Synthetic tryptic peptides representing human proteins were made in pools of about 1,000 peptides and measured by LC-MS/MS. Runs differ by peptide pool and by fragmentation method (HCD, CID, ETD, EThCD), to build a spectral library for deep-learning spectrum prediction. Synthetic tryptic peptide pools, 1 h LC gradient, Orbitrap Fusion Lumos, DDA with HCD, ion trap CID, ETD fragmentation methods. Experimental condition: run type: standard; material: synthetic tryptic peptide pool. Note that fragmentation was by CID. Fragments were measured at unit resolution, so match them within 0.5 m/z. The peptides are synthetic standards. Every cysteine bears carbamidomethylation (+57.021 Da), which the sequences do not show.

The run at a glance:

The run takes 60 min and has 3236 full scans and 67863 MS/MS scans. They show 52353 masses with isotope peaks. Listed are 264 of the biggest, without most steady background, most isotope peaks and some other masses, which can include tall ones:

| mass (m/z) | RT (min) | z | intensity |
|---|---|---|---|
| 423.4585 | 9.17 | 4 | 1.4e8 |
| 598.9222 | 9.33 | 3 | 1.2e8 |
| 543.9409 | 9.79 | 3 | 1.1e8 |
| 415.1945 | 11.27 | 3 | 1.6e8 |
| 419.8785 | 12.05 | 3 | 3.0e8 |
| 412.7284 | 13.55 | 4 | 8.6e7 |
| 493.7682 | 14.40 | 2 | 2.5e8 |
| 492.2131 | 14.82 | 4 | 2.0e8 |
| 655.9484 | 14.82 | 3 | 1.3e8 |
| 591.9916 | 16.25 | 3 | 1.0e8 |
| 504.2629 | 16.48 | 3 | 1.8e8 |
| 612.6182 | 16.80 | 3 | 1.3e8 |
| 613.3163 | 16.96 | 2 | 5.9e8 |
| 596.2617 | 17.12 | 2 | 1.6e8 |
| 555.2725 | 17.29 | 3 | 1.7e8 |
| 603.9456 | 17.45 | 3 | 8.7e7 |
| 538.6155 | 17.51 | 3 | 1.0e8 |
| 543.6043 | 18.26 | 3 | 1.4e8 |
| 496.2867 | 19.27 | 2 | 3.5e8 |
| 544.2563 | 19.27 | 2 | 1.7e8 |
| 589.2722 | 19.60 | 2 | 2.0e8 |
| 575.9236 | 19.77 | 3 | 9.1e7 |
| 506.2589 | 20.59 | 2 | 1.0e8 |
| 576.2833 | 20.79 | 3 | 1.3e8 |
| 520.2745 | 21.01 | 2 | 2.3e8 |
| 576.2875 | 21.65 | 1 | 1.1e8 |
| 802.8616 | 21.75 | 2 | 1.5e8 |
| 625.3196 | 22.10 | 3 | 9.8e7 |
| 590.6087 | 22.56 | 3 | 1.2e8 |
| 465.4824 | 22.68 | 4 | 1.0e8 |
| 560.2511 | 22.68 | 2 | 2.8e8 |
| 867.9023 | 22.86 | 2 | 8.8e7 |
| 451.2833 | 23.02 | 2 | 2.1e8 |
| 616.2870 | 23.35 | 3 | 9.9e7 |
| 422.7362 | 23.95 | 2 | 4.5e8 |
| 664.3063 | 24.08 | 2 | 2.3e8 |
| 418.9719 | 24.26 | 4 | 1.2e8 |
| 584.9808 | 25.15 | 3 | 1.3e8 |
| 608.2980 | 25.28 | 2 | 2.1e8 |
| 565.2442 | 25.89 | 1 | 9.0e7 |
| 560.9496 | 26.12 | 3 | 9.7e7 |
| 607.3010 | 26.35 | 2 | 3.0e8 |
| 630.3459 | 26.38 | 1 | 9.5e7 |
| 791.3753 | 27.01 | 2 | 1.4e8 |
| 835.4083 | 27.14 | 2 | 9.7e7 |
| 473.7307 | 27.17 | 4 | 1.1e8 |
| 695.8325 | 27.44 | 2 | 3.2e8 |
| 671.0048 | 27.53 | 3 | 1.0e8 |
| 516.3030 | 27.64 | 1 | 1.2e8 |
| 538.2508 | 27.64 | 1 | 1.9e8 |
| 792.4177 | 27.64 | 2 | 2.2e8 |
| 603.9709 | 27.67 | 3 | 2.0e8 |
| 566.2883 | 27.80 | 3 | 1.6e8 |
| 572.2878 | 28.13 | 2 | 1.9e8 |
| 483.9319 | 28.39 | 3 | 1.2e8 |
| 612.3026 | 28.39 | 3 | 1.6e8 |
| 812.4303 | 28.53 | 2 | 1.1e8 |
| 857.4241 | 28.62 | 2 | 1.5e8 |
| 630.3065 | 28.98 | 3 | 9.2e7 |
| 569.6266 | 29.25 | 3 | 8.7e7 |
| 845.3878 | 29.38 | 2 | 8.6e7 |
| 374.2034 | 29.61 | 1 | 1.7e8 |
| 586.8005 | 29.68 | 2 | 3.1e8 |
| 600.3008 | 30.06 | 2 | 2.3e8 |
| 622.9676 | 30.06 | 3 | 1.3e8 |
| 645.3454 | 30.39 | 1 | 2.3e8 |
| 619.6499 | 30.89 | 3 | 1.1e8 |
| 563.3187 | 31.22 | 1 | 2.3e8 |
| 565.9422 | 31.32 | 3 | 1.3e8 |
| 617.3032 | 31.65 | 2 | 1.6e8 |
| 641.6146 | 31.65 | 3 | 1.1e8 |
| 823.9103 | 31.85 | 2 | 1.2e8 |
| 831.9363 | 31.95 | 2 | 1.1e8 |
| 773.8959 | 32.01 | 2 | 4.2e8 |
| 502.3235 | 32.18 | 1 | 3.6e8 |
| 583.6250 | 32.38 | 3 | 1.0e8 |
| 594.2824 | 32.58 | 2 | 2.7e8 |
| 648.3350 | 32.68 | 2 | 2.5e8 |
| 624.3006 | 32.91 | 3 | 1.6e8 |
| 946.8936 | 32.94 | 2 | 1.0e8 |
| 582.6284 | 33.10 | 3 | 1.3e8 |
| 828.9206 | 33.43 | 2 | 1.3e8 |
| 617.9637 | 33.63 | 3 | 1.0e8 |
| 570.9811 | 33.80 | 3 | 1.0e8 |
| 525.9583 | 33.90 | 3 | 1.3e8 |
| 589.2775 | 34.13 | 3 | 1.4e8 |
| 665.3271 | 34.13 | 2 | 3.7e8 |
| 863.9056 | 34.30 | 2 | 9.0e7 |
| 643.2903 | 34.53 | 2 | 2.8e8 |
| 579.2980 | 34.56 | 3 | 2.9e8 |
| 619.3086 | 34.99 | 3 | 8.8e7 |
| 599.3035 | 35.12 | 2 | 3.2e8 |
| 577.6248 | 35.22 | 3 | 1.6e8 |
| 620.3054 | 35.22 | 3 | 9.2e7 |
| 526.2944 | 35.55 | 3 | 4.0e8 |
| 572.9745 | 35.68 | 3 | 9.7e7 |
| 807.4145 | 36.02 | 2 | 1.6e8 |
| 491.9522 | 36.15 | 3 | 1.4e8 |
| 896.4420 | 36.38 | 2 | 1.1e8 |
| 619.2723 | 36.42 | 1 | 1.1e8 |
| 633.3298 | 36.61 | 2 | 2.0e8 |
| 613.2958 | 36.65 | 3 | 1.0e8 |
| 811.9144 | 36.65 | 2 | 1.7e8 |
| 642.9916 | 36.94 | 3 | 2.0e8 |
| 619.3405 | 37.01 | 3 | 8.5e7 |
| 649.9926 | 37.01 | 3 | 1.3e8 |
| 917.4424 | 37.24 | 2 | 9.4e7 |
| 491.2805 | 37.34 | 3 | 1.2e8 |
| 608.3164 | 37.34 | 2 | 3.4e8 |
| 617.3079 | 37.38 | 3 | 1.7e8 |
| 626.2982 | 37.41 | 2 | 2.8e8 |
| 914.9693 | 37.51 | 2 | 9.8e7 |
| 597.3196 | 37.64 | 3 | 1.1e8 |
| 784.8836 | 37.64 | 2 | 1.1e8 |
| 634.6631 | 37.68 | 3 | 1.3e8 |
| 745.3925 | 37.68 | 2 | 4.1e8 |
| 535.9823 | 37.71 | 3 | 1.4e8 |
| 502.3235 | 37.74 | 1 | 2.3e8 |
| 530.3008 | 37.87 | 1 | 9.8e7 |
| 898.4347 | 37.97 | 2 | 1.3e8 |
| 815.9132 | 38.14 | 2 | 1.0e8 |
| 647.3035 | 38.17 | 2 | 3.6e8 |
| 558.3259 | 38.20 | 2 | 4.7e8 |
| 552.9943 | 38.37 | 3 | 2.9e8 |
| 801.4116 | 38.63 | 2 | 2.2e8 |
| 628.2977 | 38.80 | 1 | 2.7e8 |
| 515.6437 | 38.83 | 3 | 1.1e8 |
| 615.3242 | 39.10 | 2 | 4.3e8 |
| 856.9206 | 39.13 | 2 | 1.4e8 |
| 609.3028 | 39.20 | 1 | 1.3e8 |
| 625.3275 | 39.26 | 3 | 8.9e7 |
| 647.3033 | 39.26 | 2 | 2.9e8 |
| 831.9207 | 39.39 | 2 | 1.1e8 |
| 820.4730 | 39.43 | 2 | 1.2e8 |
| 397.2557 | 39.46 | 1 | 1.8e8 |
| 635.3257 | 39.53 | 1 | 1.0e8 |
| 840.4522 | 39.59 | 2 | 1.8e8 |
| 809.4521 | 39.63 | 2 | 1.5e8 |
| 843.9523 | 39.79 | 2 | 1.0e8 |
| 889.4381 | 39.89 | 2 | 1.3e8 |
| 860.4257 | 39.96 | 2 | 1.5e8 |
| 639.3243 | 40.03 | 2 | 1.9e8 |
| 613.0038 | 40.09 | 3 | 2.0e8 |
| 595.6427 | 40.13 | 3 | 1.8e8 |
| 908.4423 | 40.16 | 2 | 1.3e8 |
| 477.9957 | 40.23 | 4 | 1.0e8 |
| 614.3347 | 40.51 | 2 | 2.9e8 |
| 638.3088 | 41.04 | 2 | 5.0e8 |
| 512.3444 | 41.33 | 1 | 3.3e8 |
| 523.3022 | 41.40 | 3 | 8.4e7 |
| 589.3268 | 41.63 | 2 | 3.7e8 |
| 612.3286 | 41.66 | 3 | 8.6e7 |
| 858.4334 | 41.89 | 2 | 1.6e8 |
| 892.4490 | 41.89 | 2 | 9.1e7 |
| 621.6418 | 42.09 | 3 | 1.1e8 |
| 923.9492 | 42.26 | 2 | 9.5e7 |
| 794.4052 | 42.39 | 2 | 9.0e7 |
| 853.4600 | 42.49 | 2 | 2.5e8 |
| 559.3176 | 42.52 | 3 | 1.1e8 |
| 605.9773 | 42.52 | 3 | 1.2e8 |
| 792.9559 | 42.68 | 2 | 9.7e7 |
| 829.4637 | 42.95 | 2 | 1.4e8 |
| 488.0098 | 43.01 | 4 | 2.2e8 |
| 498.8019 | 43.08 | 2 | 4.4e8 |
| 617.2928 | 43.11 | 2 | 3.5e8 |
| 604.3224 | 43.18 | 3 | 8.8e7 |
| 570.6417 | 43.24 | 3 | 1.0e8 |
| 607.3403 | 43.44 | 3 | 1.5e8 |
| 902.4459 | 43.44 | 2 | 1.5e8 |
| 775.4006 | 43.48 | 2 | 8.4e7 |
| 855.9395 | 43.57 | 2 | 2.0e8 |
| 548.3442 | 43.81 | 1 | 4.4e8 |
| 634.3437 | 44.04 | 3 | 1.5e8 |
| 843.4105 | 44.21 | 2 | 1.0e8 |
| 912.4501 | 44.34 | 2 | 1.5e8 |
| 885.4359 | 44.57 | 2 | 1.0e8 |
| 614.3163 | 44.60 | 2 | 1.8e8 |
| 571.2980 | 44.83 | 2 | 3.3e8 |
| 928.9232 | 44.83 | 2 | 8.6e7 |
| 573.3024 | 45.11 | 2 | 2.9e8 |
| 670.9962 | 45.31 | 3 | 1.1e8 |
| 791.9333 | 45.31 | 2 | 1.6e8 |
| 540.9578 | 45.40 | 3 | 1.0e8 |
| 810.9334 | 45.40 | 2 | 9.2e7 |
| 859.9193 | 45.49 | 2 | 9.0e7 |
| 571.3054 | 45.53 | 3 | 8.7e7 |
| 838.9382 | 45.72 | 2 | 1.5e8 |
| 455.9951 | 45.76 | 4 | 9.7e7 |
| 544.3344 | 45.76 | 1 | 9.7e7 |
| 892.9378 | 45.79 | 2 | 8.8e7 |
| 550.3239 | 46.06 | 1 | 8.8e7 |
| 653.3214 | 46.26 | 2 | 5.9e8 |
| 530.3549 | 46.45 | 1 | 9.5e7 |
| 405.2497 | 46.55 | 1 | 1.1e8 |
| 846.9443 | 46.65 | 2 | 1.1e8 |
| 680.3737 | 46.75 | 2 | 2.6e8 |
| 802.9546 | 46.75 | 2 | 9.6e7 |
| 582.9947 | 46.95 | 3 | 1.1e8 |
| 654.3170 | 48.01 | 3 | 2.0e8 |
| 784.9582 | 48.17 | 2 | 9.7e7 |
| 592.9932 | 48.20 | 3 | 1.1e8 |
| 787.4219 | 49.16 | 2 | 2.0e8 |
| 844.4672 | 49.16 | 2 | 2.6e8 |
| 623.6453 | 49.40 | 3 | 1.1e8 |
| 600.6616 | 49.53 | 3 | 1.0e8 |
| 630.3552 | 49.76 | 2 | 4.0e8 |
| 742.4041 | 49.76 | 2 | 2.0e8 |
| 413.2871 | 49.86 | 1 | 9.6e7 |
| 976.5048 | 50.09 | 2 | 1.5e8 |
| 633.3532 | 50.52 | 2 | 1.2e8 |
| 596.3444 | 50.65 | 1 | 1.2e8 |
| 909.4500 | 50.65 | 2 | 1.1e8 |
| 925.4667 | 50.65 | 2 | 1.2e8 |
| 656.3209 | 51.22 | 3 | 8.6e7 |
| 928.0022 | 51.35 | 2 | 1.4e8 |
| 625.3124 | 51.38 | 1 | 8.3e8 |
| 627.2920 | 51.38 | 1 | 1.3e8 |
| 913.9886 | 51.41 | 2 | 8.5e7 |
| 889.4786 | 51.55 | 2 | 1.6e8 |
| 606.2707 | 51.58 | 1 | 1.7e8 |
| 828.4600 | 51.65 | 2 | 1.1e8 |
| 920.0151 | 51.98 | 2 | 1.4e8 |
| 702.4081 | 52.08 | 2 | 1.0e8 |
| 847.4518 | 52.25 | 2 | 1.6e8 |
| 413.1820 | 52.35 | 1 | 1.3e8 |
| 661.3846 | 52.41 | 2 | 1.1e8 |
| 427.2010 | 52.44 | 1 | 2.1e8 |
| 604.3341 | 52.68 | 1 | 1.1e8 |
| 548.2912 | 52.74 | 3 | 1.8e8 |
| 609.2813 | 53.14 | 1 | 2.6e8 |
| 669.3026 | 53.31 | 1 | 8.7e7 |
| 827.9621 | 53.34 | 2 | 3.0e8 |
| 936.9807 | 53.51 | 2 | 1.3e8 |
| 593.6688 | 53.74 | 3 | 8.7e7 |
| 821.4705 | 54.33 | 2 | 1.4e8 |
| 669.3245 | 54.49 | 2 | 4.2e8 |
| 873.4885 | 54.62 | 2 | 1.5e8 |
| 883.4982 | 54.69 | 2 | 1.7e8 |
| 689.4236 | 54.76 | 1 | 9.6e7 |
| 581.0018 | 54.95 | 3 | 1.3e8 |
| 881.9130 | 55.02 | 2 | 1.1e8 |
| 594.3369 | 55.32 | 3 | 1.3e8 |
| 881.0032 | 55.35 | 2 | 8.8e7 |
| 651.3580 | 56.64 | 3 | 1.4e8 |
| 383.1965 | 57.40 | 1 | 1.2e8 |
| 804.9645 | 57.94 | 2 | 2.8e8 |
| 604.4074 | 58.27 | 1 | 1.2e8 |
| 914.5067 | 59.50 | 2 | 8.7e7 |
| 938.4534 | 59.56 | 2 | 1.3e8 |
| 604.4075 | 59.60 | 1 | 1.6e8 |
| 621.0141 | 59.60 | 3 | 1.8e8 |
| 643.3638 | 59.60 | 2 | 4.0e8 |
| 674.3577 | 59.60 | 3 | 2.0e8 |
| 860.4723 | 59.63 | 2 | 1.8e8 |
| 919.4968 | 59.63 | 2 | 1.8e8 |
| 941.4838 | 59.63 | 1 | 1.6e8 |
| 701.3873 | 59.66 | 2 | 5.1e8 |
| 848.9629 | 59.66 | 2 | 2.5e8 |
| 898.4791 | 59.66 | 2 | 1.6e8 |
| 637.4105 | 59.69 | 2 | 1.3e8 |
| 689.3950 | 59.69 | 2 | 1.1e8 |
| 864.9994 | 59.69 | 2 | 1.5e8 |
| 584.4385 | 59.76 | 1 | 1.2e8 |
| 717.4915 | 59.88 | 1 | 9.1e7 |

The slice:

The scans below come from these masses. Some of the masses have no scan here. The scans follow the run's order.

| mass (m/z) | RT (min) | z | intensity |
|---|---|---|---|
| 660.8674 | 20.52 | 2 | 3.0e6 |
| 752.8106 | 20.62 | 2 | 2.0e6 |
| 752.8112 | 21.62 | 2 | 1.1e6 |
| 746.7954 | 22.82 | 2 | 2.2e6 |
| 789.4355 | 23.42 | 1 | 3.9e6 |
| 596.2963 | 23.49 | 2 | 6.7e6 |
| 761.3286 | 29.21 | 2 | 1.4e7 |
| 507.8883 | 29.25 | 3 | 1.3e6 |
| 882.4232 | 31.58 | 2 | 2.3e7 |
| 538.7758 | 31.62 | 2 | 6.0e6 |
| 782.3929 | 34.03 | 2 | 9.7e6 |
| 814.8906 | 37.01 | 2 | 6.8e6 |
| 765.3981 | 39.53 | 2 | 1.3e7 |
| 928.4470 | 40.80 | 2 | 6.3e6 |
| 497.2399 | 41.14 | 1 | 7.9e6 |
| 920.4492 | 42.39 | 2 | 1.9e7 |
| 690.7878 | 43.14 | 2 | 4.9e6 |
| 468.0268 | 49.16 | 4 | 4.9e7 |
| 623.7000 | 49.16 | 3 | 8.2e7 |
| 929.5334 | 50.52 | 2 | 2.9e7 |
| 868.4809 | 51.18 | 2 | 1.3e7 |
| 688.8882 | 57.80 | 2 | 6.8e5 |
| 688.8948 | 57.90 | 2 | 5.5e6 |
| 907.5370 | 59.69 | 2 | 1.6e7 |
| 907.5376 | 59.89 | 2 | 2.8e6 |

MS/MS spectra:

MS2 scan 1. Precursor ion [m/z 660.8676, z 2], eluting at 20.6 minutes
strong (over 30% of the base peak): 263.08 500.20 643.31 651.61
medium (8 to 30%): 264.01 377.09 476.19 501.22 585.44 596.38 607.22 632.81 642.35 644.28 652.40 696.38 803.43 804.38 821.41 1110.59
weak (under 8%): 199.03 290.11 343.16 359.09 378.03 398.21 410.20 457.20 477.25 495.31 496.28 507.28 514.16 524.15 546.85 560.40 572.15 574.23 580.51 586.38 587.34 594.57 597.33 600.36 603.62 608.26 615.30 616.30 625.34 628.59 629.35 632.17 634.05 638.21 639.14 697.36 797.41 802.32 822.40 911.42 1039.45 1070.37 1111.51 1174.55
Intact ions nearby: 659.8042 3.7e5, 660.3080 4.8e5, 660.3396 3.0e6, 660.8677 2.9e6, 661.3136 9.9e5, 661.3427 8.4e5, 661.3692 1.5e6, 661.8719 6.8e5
Potential peptides:
- PIAQNTPVPGQAK (very high)
Ion assignments: {"500.20": "y5", "696.38": "y7", "797.41": "y8", "911.42": "y9", "1039.45": "y10", "1110.59": "y11", "410.20": "b4", "524.15": "b5", "625.34": "b6", "821.41": "b8", "1174.55": "b12", "507.28": "b5-NH3", "607.22": "b6-H2O", "803.43": "b8-H2O", "651.61": "precursor-H2O++", "501.22": "y5 iso1", "697.36": "y7 iso1", "822.40": "b8 iso1", "1111.51": "y11 iso1"}

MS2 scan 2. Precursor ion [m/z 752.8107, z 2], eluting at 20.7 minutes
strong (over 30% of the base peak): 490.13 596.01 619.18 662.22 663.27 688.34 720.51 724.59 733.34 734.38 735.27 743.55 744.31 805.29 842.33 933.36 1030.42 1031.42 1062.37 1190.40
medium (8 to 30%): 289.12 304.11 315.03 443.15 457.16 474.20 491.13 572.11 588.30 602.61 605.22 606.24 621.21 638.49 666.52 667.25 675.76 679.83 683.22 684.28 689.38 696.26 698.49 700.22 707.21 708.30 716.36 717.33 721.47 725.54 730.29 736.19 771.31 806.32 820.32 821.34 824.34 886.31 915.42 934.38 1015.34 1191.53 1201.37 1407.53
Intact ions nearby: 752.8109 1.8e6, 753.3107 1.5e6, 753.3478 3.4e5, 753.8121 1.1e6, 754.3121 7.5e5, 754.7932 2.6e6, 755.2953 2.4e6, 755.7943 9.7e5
Potential peptides:
- PGCQEQWEGEER (very high)
Ion assignments: {"304.11": "y2", "490.13": "y4", "619.18": "y5", "805.29": "y6", "933.36": "y7", "1062.37": "y8", "1190.40": "y9", "596.01": "y9++", "675.76": "y10++", "1407.53": "y11", "315.03": "b3", "443.15": "b4", "572.11": "b5", "700.22": "b6", "886.31": "b7", "1015.34": "b8", "1201.37": "b10", "683.22": "b6-NH3", "743.55": "precursor-H2O++", "491.13": "y4 iso1", "806.32": "y6 iso1", "934.38": "y7 iso1", "1191.53": "y9 iso1"}

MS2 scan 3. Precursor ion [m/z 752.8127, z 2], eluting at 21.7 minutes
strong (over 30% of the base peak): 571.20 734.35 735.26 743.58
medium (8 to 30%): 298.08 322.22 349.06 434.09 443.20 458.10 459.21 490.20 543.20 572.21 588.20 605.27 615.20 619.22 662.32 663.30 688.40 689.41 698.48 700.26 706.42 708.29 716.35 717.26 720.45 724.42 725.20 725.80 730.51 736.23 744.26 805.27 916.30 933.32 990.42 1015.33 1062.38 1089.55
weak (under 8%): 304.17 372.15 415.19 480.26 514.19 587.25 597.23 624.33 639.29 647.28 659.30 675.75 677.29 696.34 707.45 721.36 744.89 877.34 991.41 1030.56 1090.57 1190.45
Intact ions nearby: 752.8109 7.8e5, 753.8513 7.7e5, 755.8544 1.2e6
The same precursor as scan 2. Shared peaks include that scan's y2, y4, y5, y6, y7, y8, y9 and y10++.
Potential peptides:
- PGCQEQWEGEER (very high)
Ion assignments: {"304.17": "y2", "490.20": "y4", "619.22": "y5", "805.27": "y6", "933.32": "y7", "1062.38": "y8", "1190.45": "y9", "675.75": "y10++", "443.20": "b4", "700.26": "b6", "1015.33": "b8", "916.30": "y7-NH3", "743.58": "precursor-H2O++"}

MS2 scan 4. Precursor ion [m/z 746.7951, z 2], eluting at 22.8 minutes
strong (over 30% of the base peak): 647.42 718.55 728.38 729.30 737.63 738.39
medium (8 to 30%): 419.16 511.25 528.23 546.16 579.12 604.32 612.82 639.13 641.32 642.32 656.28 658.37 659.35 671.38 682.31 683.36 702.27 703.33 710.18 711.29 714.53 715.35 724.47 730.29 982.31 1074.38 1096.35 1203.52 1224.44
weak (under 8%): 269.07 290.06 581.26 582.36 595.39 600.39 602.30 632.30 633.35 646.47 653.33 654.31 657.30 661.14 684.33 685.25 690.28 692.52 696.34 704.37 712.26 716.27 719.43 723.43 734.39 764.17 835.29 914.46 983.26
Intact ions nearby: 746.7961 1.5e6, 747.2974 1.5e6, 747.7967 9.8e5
Potential peptides:
- CEECGKAFNQYS (low)
- CEECGKAFNQSY (very low)
Different peptides fit this precursor.
Ion assignments under the best match: {"269.07": "y2", "511.25": "y4", "658.37": "y5", "729.30": "y6", "914.46": "y8", "1074.38": "y9", "1203.52": "y10", "602.30": "y10++", "290.06": "b2", "419.16": "b3", "579.12": "b4", "764.17": "b6", "835.29": "b7", "982.31": "b8", "1096.35": "b9", "1224.44": "b10", "612.82": "b10++", "641.32": "y5-NH3", "711.29": "y6-H2O", "737.63": "precursor-H2O++", "642.32": "y5-NH3 iso1", "730.29": "y6 iso1", "983.26": "b8 iso1"}

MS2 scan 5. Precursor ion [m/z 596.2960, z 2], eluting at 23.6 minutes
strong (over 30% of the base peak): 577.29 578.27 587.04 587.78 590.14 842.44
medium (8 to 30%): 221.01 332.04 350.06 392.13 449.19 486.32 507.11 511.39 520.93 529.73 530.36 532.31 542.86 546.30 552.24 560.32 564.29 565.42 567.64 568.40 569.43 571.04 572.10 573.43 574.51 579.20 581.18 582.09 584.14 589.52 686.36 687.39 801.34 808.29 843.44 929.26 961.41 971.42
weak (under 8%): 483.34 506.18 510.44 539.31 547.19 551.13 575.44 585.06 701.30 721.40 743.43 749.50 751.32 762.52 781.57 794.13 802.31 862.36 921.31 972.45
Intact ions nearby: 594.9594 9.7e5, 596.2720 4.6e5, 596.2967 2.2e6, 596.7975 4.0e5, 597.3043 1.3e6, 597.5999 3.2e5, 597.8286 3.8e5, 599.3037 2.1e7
Potential peptides:
- TEVRSLGVESD (very high)
Ion assignments: {"221.01": "y2", "350.06": "y3", "449.19": "y4", "506.18": "y5", "862.36": "y8", "961.41": "y9", "486.32": "b4", "573.43": "b5", "686.36": "b6", "743.43": "b7", "842.44": "b8", "971.42": "b9", "332.04": "y3-H2O", "587.04": "precursor-H2O++", "843.44": "b8 iso1", "972.45": "b9 iso1"}

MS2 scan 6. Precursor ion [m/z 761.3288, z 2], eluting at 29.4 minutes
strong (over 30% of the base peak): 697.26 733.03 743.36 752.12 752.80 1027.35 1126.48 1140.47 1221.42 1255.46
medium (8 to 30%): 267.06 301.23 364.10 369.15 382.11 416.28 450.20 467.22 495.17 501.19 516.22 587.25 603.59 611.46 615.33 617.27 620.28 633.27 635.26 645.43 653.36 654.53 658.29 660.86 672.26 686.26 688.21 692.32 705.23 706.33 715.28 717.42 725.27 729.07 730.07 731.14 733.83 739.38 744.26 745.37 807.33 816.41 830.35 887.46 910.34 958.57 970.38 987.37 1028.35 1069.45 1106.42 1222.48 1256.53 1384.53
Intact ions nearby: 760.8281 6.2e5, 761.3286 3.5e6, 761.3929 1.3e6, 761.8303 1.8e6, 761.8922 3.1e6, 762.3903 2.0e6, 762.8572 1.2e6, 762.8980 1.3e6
Potential peptides:
- HEDIGYDFEDGPK (very high)
Ion assignments: {"301.23": "y3", "416.28": "y4", "692.32": "y6", "807.33": "y7", "970.38": "y8", "1027.35": "y9", "1140.47": "y10", "1255.46": "y11", "1384.53": "y12", "267.06": "b2", "382.11": "b3", "495.17": "b4", "715.28": "b6", "830.35": "b7", "1106.42": "b9", "1221.42": "b10", "364.10": "b3-H2O", "697.26": "b6-H2O", "467.22": "a4", "752.12": "precursor-H2O++", "1028.35": "y9 iso1", "1222.48": "b10 iso1", "1256.53": "y11 iso1"}

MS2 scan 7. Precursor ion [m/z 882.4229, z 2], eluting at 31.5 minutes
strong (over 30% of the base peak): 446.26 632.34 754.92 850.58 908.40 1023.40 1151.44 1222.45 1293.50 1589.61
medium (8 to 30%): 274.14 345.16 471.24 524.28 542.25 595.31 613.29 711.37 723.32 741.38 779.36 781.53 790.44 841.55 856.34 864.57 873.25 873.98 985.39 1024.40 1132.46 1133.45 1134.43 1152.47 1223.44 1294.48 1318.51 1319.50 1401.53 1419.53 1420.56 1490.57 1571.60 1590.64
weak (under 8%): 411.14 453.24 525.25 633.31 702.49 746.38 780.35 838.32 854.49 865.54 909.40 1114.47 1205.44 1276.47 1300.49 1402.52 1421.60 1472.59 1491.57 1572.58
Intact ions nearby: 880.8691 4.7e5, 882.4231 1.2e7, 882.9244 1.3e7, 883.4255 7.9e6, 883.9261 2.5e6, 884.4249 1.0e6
Potential peptides:
- ALASQAAQDEM[Oxidation]WTAVR (very high)
Ion assignments: {"274.14": "y2", "345.16": "y3", "446.26": "y4", "632.34": "y5", "779.36": "y6", "908.40": "y7", "1023.40": "y8", "1151.44": "y9", "1222.45": "y10", "1293.50": "y11", "711.37": "y12++", "754.92": "y13++", "790.44": "y14++", "471.24": "b5", "542.25": "b6", "613.29": "b7", "741.38": "b8", "856.34": "b9", "985.39": "b10", "1132.46": "b11", "1318.51": "b12", "1419.53": "b13", "1490.57": "b14", "1589.61": "b15", "1205.44": "y10-NH3", "1276.47": "y11-NH3", "702.49": "y12-H2O++", "781.53": "y14-H2O++", "453.24": "b5-H2O", "524.28": "b6-H2O", "595.31": "b7-H2O", "723.32": "b8-H2O", "838.32": "b9-H2O", "1114.47": "b11-H2O", "1300.49": "b12-H2O", "1401.53": "b13-H2O", "1472.59": "b14-H2O", "1571.60": "b15-H2O", "873.25": "precursor-H2O++", "633.31": "y5 iso1", "780.35": "y6 iso1", "909.40": "y7 iso1", "1024.40": "y8 iso1", "1152.47": "y9 iso1", "1223.44": "y10 iso1", "1294.48": "y11 iso1", "1319.50": "b12 iso1", "1420.56": "b13 iso1", "1590.64": "b15 iso1"}

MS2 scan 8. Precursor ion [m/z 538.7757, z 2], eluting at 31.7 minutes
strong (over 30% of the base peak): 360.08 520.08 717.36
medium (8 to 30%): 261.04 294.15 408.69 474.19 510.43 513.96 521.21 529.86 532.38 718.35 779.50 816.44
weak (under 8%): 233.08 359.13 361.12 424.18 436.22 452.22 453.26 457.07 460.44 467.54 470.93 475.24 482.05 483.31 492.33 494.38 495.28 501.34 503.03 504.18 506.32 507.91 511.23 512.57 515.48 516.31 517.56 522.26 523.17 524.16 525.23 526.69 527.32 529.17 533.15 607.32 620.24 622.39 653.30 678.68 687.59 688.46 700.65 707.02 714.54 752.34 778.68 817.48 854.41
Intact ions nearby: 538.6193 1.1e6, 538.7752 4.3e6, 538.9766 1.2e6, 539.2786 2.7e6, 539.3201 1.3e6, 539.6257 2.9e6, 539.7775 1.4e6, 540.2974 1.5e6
Potential peptides:
- MEVPPATKFG (very high)
Ion assignments: {"452.22": "y4", "620.24": "y6", "717.36": "y7", "816.44": "y8", "408.69": "y8++", "261.04": "b2", "360.08": "b3", "854.41": "b8", "607.32": "b6-H2O", "233.08": "a2", "529.86": "precursor-H2O++", "361.12": "b3 iso1", "718.35": "y7 iso1", "817.48": "y8 iso1"}

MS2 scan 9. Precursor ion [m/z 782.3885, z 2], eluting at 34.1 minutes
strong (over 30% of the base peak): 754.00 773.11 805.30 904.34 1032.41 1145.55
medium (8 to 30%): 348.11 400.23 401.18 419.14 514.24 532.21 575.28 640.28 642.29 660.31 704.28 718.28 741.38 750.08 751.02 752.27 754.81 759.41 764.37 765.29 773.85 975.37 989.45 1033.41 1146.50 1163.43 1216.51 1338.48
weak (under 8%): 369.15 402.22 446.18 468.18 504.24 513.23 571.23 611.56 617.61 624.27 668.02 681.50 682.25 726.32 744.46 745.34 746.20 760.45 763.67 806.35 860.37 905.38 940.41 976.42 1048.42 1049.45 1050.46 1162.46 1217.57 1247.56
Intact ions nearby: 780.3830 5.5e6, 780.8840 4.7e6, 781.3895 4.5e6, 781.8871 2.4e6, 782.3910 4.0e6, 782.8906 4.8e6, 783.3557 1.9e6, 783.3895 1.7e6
Potential peptides:
- M[Oxidation]SLALGAVTEEEAAR (very high)
Ion assignments: {"446.18": "y4", "575.28": "y5", "704.28": "y6", "805.30": "y7", "904.34": "y8", "975.37": "y9", "1032.41": "y10", "1145.55": "y11", "1216.51": "y12", "348.11": "b3", "419.14": "b4", "532.21": "b5", "660.31": "b7", "759.41": "b8", "860.37": "b9", "989.45": "b10", "1247.56": "b12", "401.18": "b4-H2O", "514.24": "b5-H2O", "571.23": "b6-H2O", "642.29": "b7-H2O", "741.38": "b8-H2O", "504.24": "a5", "773.11": "precursor-H2O++", "402.22": "b4-H2O iso1", "760.45": "b8 iso1", "806.35": "y7 iso1", "905.38": "y8 iso1", "976.42": "y9 iso1", "1033.41": "y10 iso1", "1146.50": "y11 iso1", "1217.57": "y12 iso1"}

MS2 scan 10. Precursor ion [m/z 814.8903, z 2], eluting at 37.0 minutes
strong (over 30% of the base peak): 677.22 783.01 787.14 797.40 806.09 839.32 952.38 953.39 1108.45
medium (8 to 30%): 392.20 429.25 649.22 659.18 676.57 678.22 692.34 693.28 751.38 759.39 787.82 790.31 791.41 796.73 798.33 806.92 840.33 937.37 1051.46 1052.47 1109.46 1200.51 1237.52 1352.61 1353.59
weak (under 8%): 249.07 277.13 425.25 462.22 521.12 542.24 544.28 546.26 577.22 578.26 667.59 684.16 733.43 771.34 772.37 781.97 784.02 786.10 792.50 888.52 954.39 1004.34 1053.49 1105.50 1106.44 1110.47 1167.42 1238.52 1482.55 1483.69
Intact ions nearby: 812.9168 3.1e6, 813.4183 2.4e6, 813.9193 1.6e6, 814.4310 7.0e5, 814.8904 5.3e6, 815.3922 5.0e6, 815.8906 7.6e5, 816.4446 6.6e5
Potential peptides:
- YLDEGVLM[Oxidation]DDTTLK (very high)
Ion assignments: {"462.22": "y4", "577.22": "y5", "692.34": "y6", "839.32": "y7", "952.38": "y8", "1051.46": "y9", "1108.45": "y10", "1237.52": "y11", "1352.61": "y12", "733.43": "y13++", "277.13": "b2", "392.20": "b3", "521.12": "b4", "578.26": "b5", "677.22": "b6", "790.31": "b7", "937.37": "b8", "1167.42": "b10", "1482.55": "b13", "659.18": "b6-H2O", "249.07": "a2", "649.22": "a6", "806.09": "precursor-H2O++", "678.22": "b6 iso1", "693.28": "y6 iso1", "791.41": "b7 iso1", "840.33": "y7 iso1", "953.39": "y8 iso1", "1109.46": "y10 iso1", "1238.52": "y11 iso1", "1353.59": "y12 iso1", "1483.69": "b13 iso1"}

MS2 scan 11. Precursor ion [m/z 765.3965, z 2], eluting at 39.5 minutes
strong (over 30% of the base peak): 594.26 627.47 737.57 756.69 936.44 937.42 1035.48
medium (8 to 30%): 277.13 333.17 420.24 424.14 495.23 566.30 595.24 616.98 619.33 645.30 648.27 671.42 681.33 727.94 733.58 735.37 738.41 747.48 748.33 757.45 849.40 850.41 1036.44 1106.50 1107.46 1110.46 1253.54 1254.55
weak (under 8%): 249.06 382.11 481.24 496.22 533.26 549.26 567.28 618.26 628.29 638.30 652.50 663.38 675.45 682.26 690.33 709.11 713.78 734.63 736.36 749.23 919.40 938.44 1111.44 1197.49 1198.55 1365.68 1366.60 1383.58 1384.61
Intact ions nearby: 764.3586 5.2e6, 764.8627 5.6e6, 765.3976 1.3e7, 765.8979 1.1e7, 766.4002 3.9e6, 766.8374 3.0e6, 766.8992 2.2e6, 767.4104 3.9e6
Potential peptides:
- LYFAVSNSDLSSVK (very high)
Ion assignments: {"333.17": "y3", "420.24": "y4", "533.26": "y5", "648.27": "y6", "735.37": "y7", "849.40": "y8", "936.44": "y9", "1035.48": "y10", "1106.50": "y11", "1253.54": "y12", "627.47": "y12++", "277.13": "b2", "424.14": "b3", "495.23": "b4", "594.26": "b5", "681.33": "b6", "1110.46": "b10", "1197.49": "b11", "1383.58": "b13", "919.40": "y9-NH3", "618.26": "y12-H2O++", "663.38": "b6-H2O", "1365.68": "b13-H2O", "249.06": "a2", "566.30": "a5", "756.69": "precursor-H2O++", "496.22": "b4 iso1", "595.24": "b5 iso1", "682.26": "b6 iso1", "736.36": "y7 iso1", "850.41": "y8 iso1", "937.42": "y9 iso1", "1036.44": "y10 iso1", "1107.46": "y11 iso1", "1111.44": "b10 iso1", "1198.55": "b11 iso1", "1254.55": "y12 iso1"}

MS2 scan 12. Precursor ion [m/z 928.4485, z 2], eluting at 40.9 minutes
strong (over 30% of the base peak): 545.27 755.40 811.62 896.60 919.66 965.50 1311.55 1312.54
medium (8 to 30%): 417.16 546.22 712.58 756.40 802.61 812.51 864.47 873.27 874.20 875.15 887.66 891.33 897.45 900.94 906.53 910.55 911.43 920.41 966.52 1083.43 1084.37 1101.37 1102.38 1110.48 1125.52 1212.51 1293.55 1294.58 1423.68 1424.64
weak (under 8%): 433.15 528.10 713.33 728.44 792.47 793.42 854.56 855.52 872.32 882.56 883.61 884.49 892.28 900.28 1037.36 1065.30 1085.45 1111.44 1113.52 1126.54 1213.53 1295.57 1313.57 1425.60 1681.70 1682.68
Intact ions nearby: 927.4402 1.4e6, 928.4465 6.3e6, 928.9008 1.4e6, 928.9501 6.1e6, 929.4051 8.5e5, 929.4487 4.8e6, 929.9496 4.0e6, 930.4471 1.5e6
Potential peptides:
- M[Oxidation]SPTPNSCPLPLPLCR (very high)
Ion assignments: {"545.27": "y4", "755.40": "y6", "965.50": "y8", "1125.52": "y9", "1212.51": "y10", "1423.68": "y12", "712.58": "y12++", "811.62": "y14++", "433.15": "b4", "891.33": "b8", "1101.37": "b10", "1311.55": "b12", "1681.70": "b15", "802.61": "y14-H2O++", "873.27": "b8-H2O", "874.20": "b8-NH3", "1083.43": "b10-H2O", "1084.37": "b10-NH3", "1293.55": "b12-H2O", "1294.58": "b12-NH3", "919.66": "precursor-H2O++", "920.41": "precursor-NH3++", "546.22": "y4 iso1", "756.40": "y6 iso1", "892.28": "b8 iso1", "1085.45": "b10-NH3 iso1", "1102.38": "b10 iso1", "1126.54": "y9 iso1", "1213.53": "y10 iso1", "1295.57": "b12-NH3 iso1", "1312.54": "b12 iso1", "1424.64": "y12 iso1", "1682.68": "b15 iso1"}

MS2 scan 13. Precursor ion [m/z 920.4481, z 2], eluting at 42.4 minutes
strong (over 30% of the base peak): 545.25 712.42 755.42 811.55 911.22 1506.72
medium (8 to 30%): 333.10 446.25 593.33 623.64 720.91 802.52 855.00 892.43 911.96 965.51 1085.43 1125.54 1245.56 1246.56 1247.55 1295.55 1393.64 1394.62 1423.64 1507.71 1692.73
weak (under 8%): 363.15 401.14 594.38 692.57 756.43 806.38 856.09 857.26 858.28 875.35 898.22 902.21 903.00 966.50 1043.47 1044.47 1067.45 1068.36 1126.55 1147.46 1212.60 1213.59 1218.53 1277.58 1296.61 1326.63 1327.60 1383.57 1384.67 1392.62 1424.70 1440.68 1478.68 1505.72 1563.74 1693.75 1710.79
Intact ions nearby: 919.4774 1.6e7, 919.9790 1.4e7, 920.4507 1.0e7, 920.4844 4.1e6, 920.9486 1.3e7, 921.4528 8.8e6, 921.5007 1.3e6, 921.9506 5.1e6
Compared with scan 12, the neutral mass is about 16.00 Da lighter. Recurring here: scan 12's y4, y6, y8, y9, y10, y12, y12++ and y14++. Moved by the same mass: scan 12's b8 to 875.35, b10 to 1085.43, b12 to 1295.55.
Potential peptides:
- MSPTPNSCPLPLPLCR (very high)
Ion assignments: {"545.25": "y4", "755.42": "y6", "965.51": "y8", "1125.54": "y9", "1212.60": "y10", "1326.63": "y11", "1423.64": "y12", "712.42": "y12++", "811.55": "y14++", "855.00": "y15++", "875.35": "b8", "1085.43": "b10", "1295.55": "b12", "1392.62": "b13", "1505.72": "b14", "1506.72": "y13-H2O", "802.52": "y14-H2O++", "857.26": "b8-H2O", "1067.45": "b10-H2O", "1277.58": "b12-H2O", "911.22": "precursor-H2O++", "756.43": "y6 iso1", "966.50": "y8 iso1", "1126.55": "y9 iso1", "1296.61": "b12 iso1", "1424.70": "y12 iso1"}

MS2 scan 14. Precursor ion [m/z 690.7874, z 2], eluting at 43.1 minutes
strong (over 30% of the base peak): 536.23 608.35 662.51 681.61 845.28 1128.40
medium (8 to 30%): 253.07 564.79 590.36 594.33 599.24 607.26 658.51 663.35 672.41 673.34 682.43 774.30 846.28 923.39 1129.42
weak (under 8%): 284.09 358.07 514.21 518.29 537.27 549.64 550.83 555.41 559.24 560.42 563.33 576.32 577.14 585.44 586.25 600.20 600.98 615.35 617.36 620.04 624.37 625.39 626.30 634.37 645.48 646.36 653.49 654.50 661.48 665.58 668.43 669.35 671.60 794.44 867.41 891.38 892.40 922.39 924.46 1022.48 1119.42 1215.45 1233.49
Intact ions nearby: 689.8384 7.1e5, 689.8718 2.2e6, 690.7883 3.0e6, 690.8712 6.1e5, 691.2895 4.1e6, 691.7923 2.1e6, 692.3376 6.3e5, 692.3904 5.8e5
Potential peptides:
- TCDHPYAPWSF (very high)
Ion assignments: {"253.07": "y2", "536.23": "y4", "607.26": "y5", "867.41": "y7", "1119.42": "y9", "514.21": "b4", "774.30": "b6", "845.28": "b7", "1128.40": "b9", "564.79": "b9++", "1215.45": "b10", "608.35": "b10++", "518.29": "y4-H2O", "599.24": "b10-H2O++", "681.61": "precursor-H2O++", "537.27": "y4 iso1", "846.28": "b7 iso1", "1129.42": "b9 iso1"}

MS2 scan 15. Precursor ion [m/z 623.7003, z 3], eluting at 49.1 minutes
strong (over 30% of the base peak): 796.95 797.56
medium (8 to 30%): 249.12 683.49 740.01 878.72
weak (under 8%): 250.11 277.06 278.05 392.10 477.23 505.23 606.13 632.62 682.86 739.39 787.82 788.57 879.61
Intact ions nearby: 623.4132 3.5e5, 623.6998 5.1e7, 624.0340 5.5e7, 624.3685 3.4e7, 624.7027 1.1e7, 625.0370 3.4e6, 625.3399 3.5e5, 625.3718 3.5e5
Potential peptides:
- IYDITNVLEGIHLIKK (high)
Ion assignments: {"682.86": "y12++", "739.39": "y13++", "796.95": "y14++", "878.72": "y15++", "277.06": "b2", "392.10": "b3", "505.23": "b4", "249.12": "a2"}

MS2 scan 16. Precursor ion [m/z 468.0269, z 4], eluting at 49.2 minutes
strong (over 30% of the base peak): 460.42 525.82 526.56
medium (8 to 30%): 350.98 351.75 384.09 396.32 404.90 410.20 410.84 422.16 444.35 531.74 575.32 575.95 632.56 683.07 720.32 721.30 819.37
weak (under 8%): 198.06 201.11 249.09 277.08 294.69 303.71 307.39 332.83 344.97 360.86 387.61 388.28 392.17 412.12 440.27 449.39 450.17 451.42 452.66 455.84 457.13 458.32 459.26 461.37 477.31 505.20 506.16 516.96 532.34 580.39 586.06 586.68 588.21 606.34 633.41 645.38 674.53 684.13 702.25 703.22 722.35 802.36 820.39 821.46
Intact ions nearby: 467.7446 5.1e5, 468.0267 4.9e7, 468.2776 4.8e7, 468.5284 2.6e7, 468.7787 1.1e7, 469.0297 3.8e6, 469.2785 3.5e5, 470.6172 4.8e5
Same neutral mass as scan 15, at another charge and at about the same time. Shared peaks include scan 15's b2, b3, b4 and y12++.
Potential peptides:
- IYDITNVLEGIHLIKK (very high)
Ion assignments: {"388.28": "y3", "404.90": "y7++", "525.82": "y9++", "350.98": "y9+++", "384.09": "y10+++", "632.56": "y11++", "422.16": "y11+++", "683.07": "y12++", "277.08": "b2", "392.17": "b3", "505.20": "b4", "606.34": "b5", "720.32": "b6", "819.37": "b7", "410.20": "b7++", "460.42": "y8-H2O++", "802.36": "b7-NH3", "249.09": "a2", "531.74": "b9++ or y14+++", "575.32": "y10++ or b15+++", "506.16": "b4 iso1", "721.30": "b6 iso1", "820.39": "b7 iso1"}

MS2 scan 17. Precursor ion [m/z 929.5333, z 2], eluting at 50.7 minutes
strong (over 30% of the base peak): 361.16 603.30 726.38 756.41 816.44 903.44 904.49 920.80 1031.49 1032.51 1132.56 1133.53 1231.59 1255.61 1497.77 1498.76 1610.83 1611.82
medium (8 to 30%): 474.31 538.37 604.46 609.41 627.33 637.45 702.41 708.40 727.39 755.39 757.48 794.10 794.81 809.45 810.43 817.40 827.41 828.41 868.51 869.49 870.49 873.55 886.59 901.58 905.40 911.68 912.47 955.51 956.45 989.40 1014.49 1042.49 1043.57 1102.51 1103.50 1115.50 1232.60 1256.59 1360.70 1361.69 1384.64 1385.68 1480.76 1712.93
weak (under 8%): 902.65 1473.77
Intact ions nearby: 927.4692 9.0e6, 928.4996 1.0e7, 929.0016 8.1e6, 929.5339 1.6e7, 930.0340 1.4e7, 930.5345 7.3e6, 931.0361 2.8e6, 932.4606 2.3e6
Potential peptides:
- ASLLLEVTQSNVEIITK (very high)
Ion assignments: {"361.16": "y3", "474.31": "y4", "603.30": "y5", "702.41": "y6", "816.44": "y7", "903.44": "y8", "1031.49": "y9", "1132.56": "y10", "1231.59": "y11", "1360.70": "y12", "1473.77": "y13", "794.10": "y14++", "627.33": "b6", "726.38": "b7", "827.41": "b8", "955.51": "b9", "1042.49": "b10", "1255.61": "b12", "1384.64": "b13", "1497.77": "b14", "1610.83": "b15", "1115.50": "y10-NH3", "609.41": "b6-H2O", "708.40": "b7-H2O", "809.45": "b8-H2O", "1480.76": "b14-NH3", "1014.49": "y9-NH3 or a10", "920.80": "precursor-H2O++", "604.46": "y5 iso1", "727.39": "b7 iso1", "810.43": "b8-H2O iso1", "817.40": "y7 iso1", "828.41": "b8 iso1", "904.49": "y8 iso1", "956.45": "b9 iso1", "1032.51": "y9 iso1", "1043.57": "b10 iso1", "1133.53": "y10 iso1", "1232.60": "y11 iso1", "1256.59": "b12 iso1", "1361.69": "y12 iso1", "1385.68": "b13 iso1", "1498.76": "b14 iso1", "1611.82": "b15 iso1"}

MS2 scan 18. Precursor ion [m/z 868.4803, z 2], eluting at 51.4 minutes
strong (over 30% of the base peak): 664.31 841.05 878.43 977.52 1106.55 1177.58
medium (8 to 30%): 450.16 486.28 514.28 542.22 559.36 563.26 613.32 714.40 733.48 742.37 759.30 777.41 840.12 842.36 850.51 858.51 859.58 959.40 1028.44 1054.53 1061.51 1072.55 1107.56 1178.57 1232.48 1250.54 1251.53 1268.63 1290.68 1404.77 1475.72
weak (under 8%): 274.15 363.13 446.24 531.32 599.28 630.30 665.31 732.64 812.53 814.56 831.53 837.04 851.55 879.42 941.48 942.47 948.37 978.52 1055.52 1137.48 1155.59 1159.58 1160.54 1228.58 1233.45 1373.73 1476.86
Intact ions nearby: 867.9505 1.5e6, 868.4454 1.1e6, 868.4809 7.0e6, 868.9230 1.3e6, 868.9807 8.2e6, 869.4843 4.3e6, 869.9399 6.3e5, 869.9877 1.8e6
Potential peptides:
- LFANIAEVTITISDTK (very high)
Ion assignments: {"363.13": "y3", "450.16": "y4", "563.26": "y5", "664.31": "y6", "777.41": "y7", "878.43": "y8", "977.52": "y9", "1106.55": "y10", "1177.58": "y11", "1290.68": "y12", "1404.77": "y13", "1475.72": "y14", "446.24": "b4", "559.36": "b5", "630.30": "b6", "759.30": "b7", "858.51": "b8", "959.40": "b9", "1072.55": "b10", "1373.73": "b13", "1159.58": "y11-H2O", "1160.54": "y11-NH3", "542.22": "b5-NH3", "613.32": "b6-NH3", "742.37": "b7-NH3", "941.48": "b9-H2O", "1054.53": "b10-H2O", "1155.59": "b11-H2O", "1268.63": "b12-H2O", "531.32": "a5", "859.58": "precursor-H2O++", "665.31": "y6 iso1", "879.42": "y8 iso1", "978.52": "y9 iso1", "1107.56": "y10 iso1", "1178.57": "y11 iso1", "1476.86": "y14 iso1"}

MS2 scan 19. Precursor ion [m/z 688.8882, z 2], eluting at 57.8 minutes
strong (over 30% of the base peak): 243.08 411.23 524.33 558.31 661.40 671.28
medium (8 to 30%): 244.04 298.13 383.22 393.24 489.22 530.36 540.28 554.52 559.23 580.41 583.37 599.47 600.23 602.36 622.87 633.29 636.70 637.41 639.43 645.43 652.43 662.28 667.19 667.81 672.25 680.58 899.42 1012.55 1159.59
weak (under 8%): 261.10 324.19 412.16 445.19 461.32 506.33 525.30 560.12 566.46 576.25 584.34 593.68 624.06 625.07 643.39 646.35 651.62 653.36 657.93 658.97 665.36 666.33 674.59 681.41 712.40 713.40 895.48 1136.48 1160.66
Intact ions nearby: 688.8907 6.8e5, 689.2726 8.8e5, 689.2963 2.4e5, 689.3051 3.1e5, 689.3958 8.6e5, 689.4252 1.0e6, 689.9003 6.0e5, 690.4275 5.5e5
Potential peptides: no peptide assigned

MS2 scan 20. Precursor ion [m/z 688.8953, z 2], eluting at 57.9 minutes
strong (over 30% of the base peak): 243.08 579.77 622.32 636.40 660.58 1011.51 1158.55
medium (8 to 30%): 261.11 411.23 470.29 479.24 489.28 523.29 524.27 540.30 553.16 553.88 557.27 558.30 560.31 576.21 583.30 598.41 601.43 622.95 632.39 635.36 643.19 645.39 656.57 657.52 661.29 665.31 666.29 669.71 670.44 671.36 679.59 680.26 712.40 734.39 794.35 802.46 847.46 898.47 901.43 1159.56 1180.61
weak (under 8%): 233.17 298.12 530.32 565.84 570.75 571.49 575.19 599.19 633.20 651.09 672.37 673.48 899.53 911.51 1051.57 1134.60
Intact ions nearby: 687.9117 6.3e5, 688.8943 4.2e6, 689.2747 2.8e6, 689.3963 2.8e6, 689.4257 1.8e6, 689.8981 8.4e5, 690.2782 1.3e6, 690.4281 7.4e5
Potential peptides:
- IEKVLEWLFIS (very high)
Ion assignments: {"479.24": "y4", "665.31": "y5", "794.35": "y6", "1134.60": "y9", "632.39": "y10++", "243.08": "b2", "470.29": "b4", "583.30": "b5", "712.40": "b6", "898.47": "b7", "1011.51": "b8", "1158.55": "b9", "579.77": "b9++", "636.40": "b10++", "666.29": "y5 iso1", "899.53": "b7 iso1", "1159.56": "b9 iso1"}

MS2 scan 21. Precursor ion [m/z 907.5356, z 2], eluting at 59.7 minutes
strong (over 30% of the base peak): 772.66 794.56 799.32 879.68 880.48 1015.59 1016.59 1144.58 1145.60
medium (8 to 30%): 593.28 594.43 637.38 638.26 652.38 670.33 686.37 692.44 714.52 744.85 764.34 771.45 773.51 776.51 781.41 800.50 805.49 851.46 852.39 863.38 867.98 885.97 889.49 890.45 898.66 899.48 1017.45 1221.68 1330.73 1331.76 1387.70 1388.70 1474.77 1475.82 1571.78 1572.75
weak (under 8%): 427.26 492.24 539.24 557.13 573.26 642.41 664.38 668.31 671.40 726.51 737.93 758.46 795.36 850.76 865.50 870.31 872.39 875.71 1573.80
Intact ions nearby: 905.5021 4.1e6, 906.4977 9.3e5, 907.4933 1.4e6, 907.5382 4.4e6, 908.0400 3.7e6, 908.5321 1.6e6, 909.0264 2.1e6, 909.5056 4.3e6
Potential peptides:
- LILSGWEPLLVTFVAR (very high)
Ion assignments: {"492.24": "y4", "593.28": "y5", "692.44": "y6", "805.49": "y7", "1015.59": "y9", "1144.58": "y10", "573.26": "y10++", "1330.73": "y11", "1387.70": "y12", "1474.77": "y13", "737.93": "y13++", "794.56": "y14++", "851.46": "y15++", "427.26": "b4", "670.33": "b6", "799.32": "b7", "1221.68": "b11", "652.38": "b6-H2O", "781.41": "b7-H2O", "642.41": "a6", "771.45": "a7", "898.66": "precursor-H2O++", "594.43": "y5 iso1", "671.40": "b6 iso1", "800.50": "b7 iso1", "1016.59": "y9 iso1", "1145.60": "y10 iso1", "1331.76": "y11 iso1", "1388.70": "y12 iso1", "1475.82": "y13 iso1"}

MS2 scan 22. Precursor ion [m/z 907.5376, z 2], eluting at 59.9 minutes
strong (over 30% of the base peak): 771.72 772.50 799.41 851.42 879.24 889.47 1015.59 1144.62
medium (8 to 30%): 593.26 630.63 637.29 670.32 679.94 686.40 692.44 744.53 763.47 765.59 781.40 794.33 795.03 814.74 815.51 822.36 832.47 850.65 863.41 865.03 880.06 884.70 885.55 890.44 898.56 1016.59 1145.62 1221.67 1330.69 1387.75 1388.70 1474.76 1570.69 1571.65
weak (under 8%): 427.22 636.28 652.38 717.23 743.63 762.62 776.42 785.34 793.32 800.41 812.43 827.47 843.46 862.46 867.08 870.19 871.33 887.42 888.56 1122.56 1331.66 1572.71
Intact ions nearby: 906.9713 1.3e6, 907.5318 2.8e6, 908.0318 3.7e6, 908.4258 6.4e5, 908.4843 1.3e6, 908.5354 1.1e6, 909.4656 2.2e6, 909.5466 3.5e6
Same precursor as scan 21 and at about the same time. The peaks in common include that scan's y6, y9, y10, y11, y12, y13, y14++ and y15++.
Potential peptides:
- LILSGWEPLLVTFVAR (high)
Ion assignments: {"593.26": "y5", "692.44": "y6", "1015.59": "y9", "1144.62": "y10", "1330.69": "y11", "1387.75": "y12", "1474.76": "y13", "794.33": "y14++", "851.42": "y15++", "427.22": "b4", "670.32": "b6", "799.41": "b7", "1122.56": "b10", "1221.67": "b11", "652.38": "b6-H2O", "781.40": "b7-H2O", "898.56": "precursor-H2O++", "800.41": "b7 iso1", "1016.59": "y9 iso1", "1145.62": "y10 iso1", "1331.66": "y11 iso1", "1388.70": "y12 iso1"}

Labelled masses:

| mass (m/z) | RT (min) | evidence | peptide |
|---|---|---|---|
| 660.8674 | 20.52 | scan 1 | PIAQNTPVPGQAK |
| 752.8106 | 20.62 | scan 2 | PGCQEQWEGEER |
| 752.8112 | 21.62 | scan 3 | PGCQEQWEGEER |
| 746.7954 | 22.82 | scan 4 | CEECGKAFNQYS (uncertain) |
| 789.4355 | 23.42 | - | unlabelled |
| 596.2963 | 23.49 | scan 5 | TEVRSLGVESD |
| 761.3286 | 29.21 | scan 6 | HEDIGYDFEDGPK |
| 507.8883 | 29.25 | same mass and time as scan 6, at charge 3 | HEDIGYDFEDGPK |
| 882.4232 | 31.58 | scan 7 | ALASQAAQDEM[Oxidation]WTAVR |
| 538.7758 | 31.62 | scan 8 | MEVPPATKFG |
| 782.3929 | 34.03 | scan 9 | M[Oxidation]SLALGAVTEEEAAR |
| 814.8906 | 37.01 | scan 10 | YLDEGVLM[Oxidation]DDTTLK |
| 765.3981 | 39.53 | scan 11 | LYFAVSNSDLSSVK |
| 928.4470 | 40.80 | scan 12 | M[Oxidation]SPTPNSCPLPLPLCR |
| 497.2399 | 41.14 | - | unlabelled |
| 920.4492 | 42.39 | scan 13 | MSPTPNSCPLPLPLCR |
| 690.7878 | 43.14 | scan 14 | TCDHPYAPWSF |
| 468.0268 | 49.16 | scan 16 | IYDITNVLEGIHLIKK |
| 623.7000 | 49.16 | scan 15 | IYDITNVLEGIHLIKK |
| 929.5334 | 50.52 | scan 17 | ASLLLEVTQSNVEIITK |
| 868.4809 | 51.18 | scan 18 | LFANIAEVTITISDTK |
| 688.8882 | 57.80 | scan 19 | unlabelled |
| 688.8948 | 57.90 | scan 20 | IEKVLEWLFIS |
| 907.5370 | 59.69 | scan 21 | LILSGWEPLLVTFVAR |
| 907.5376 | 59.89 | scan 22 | LILSGWEPLLVTFVAR |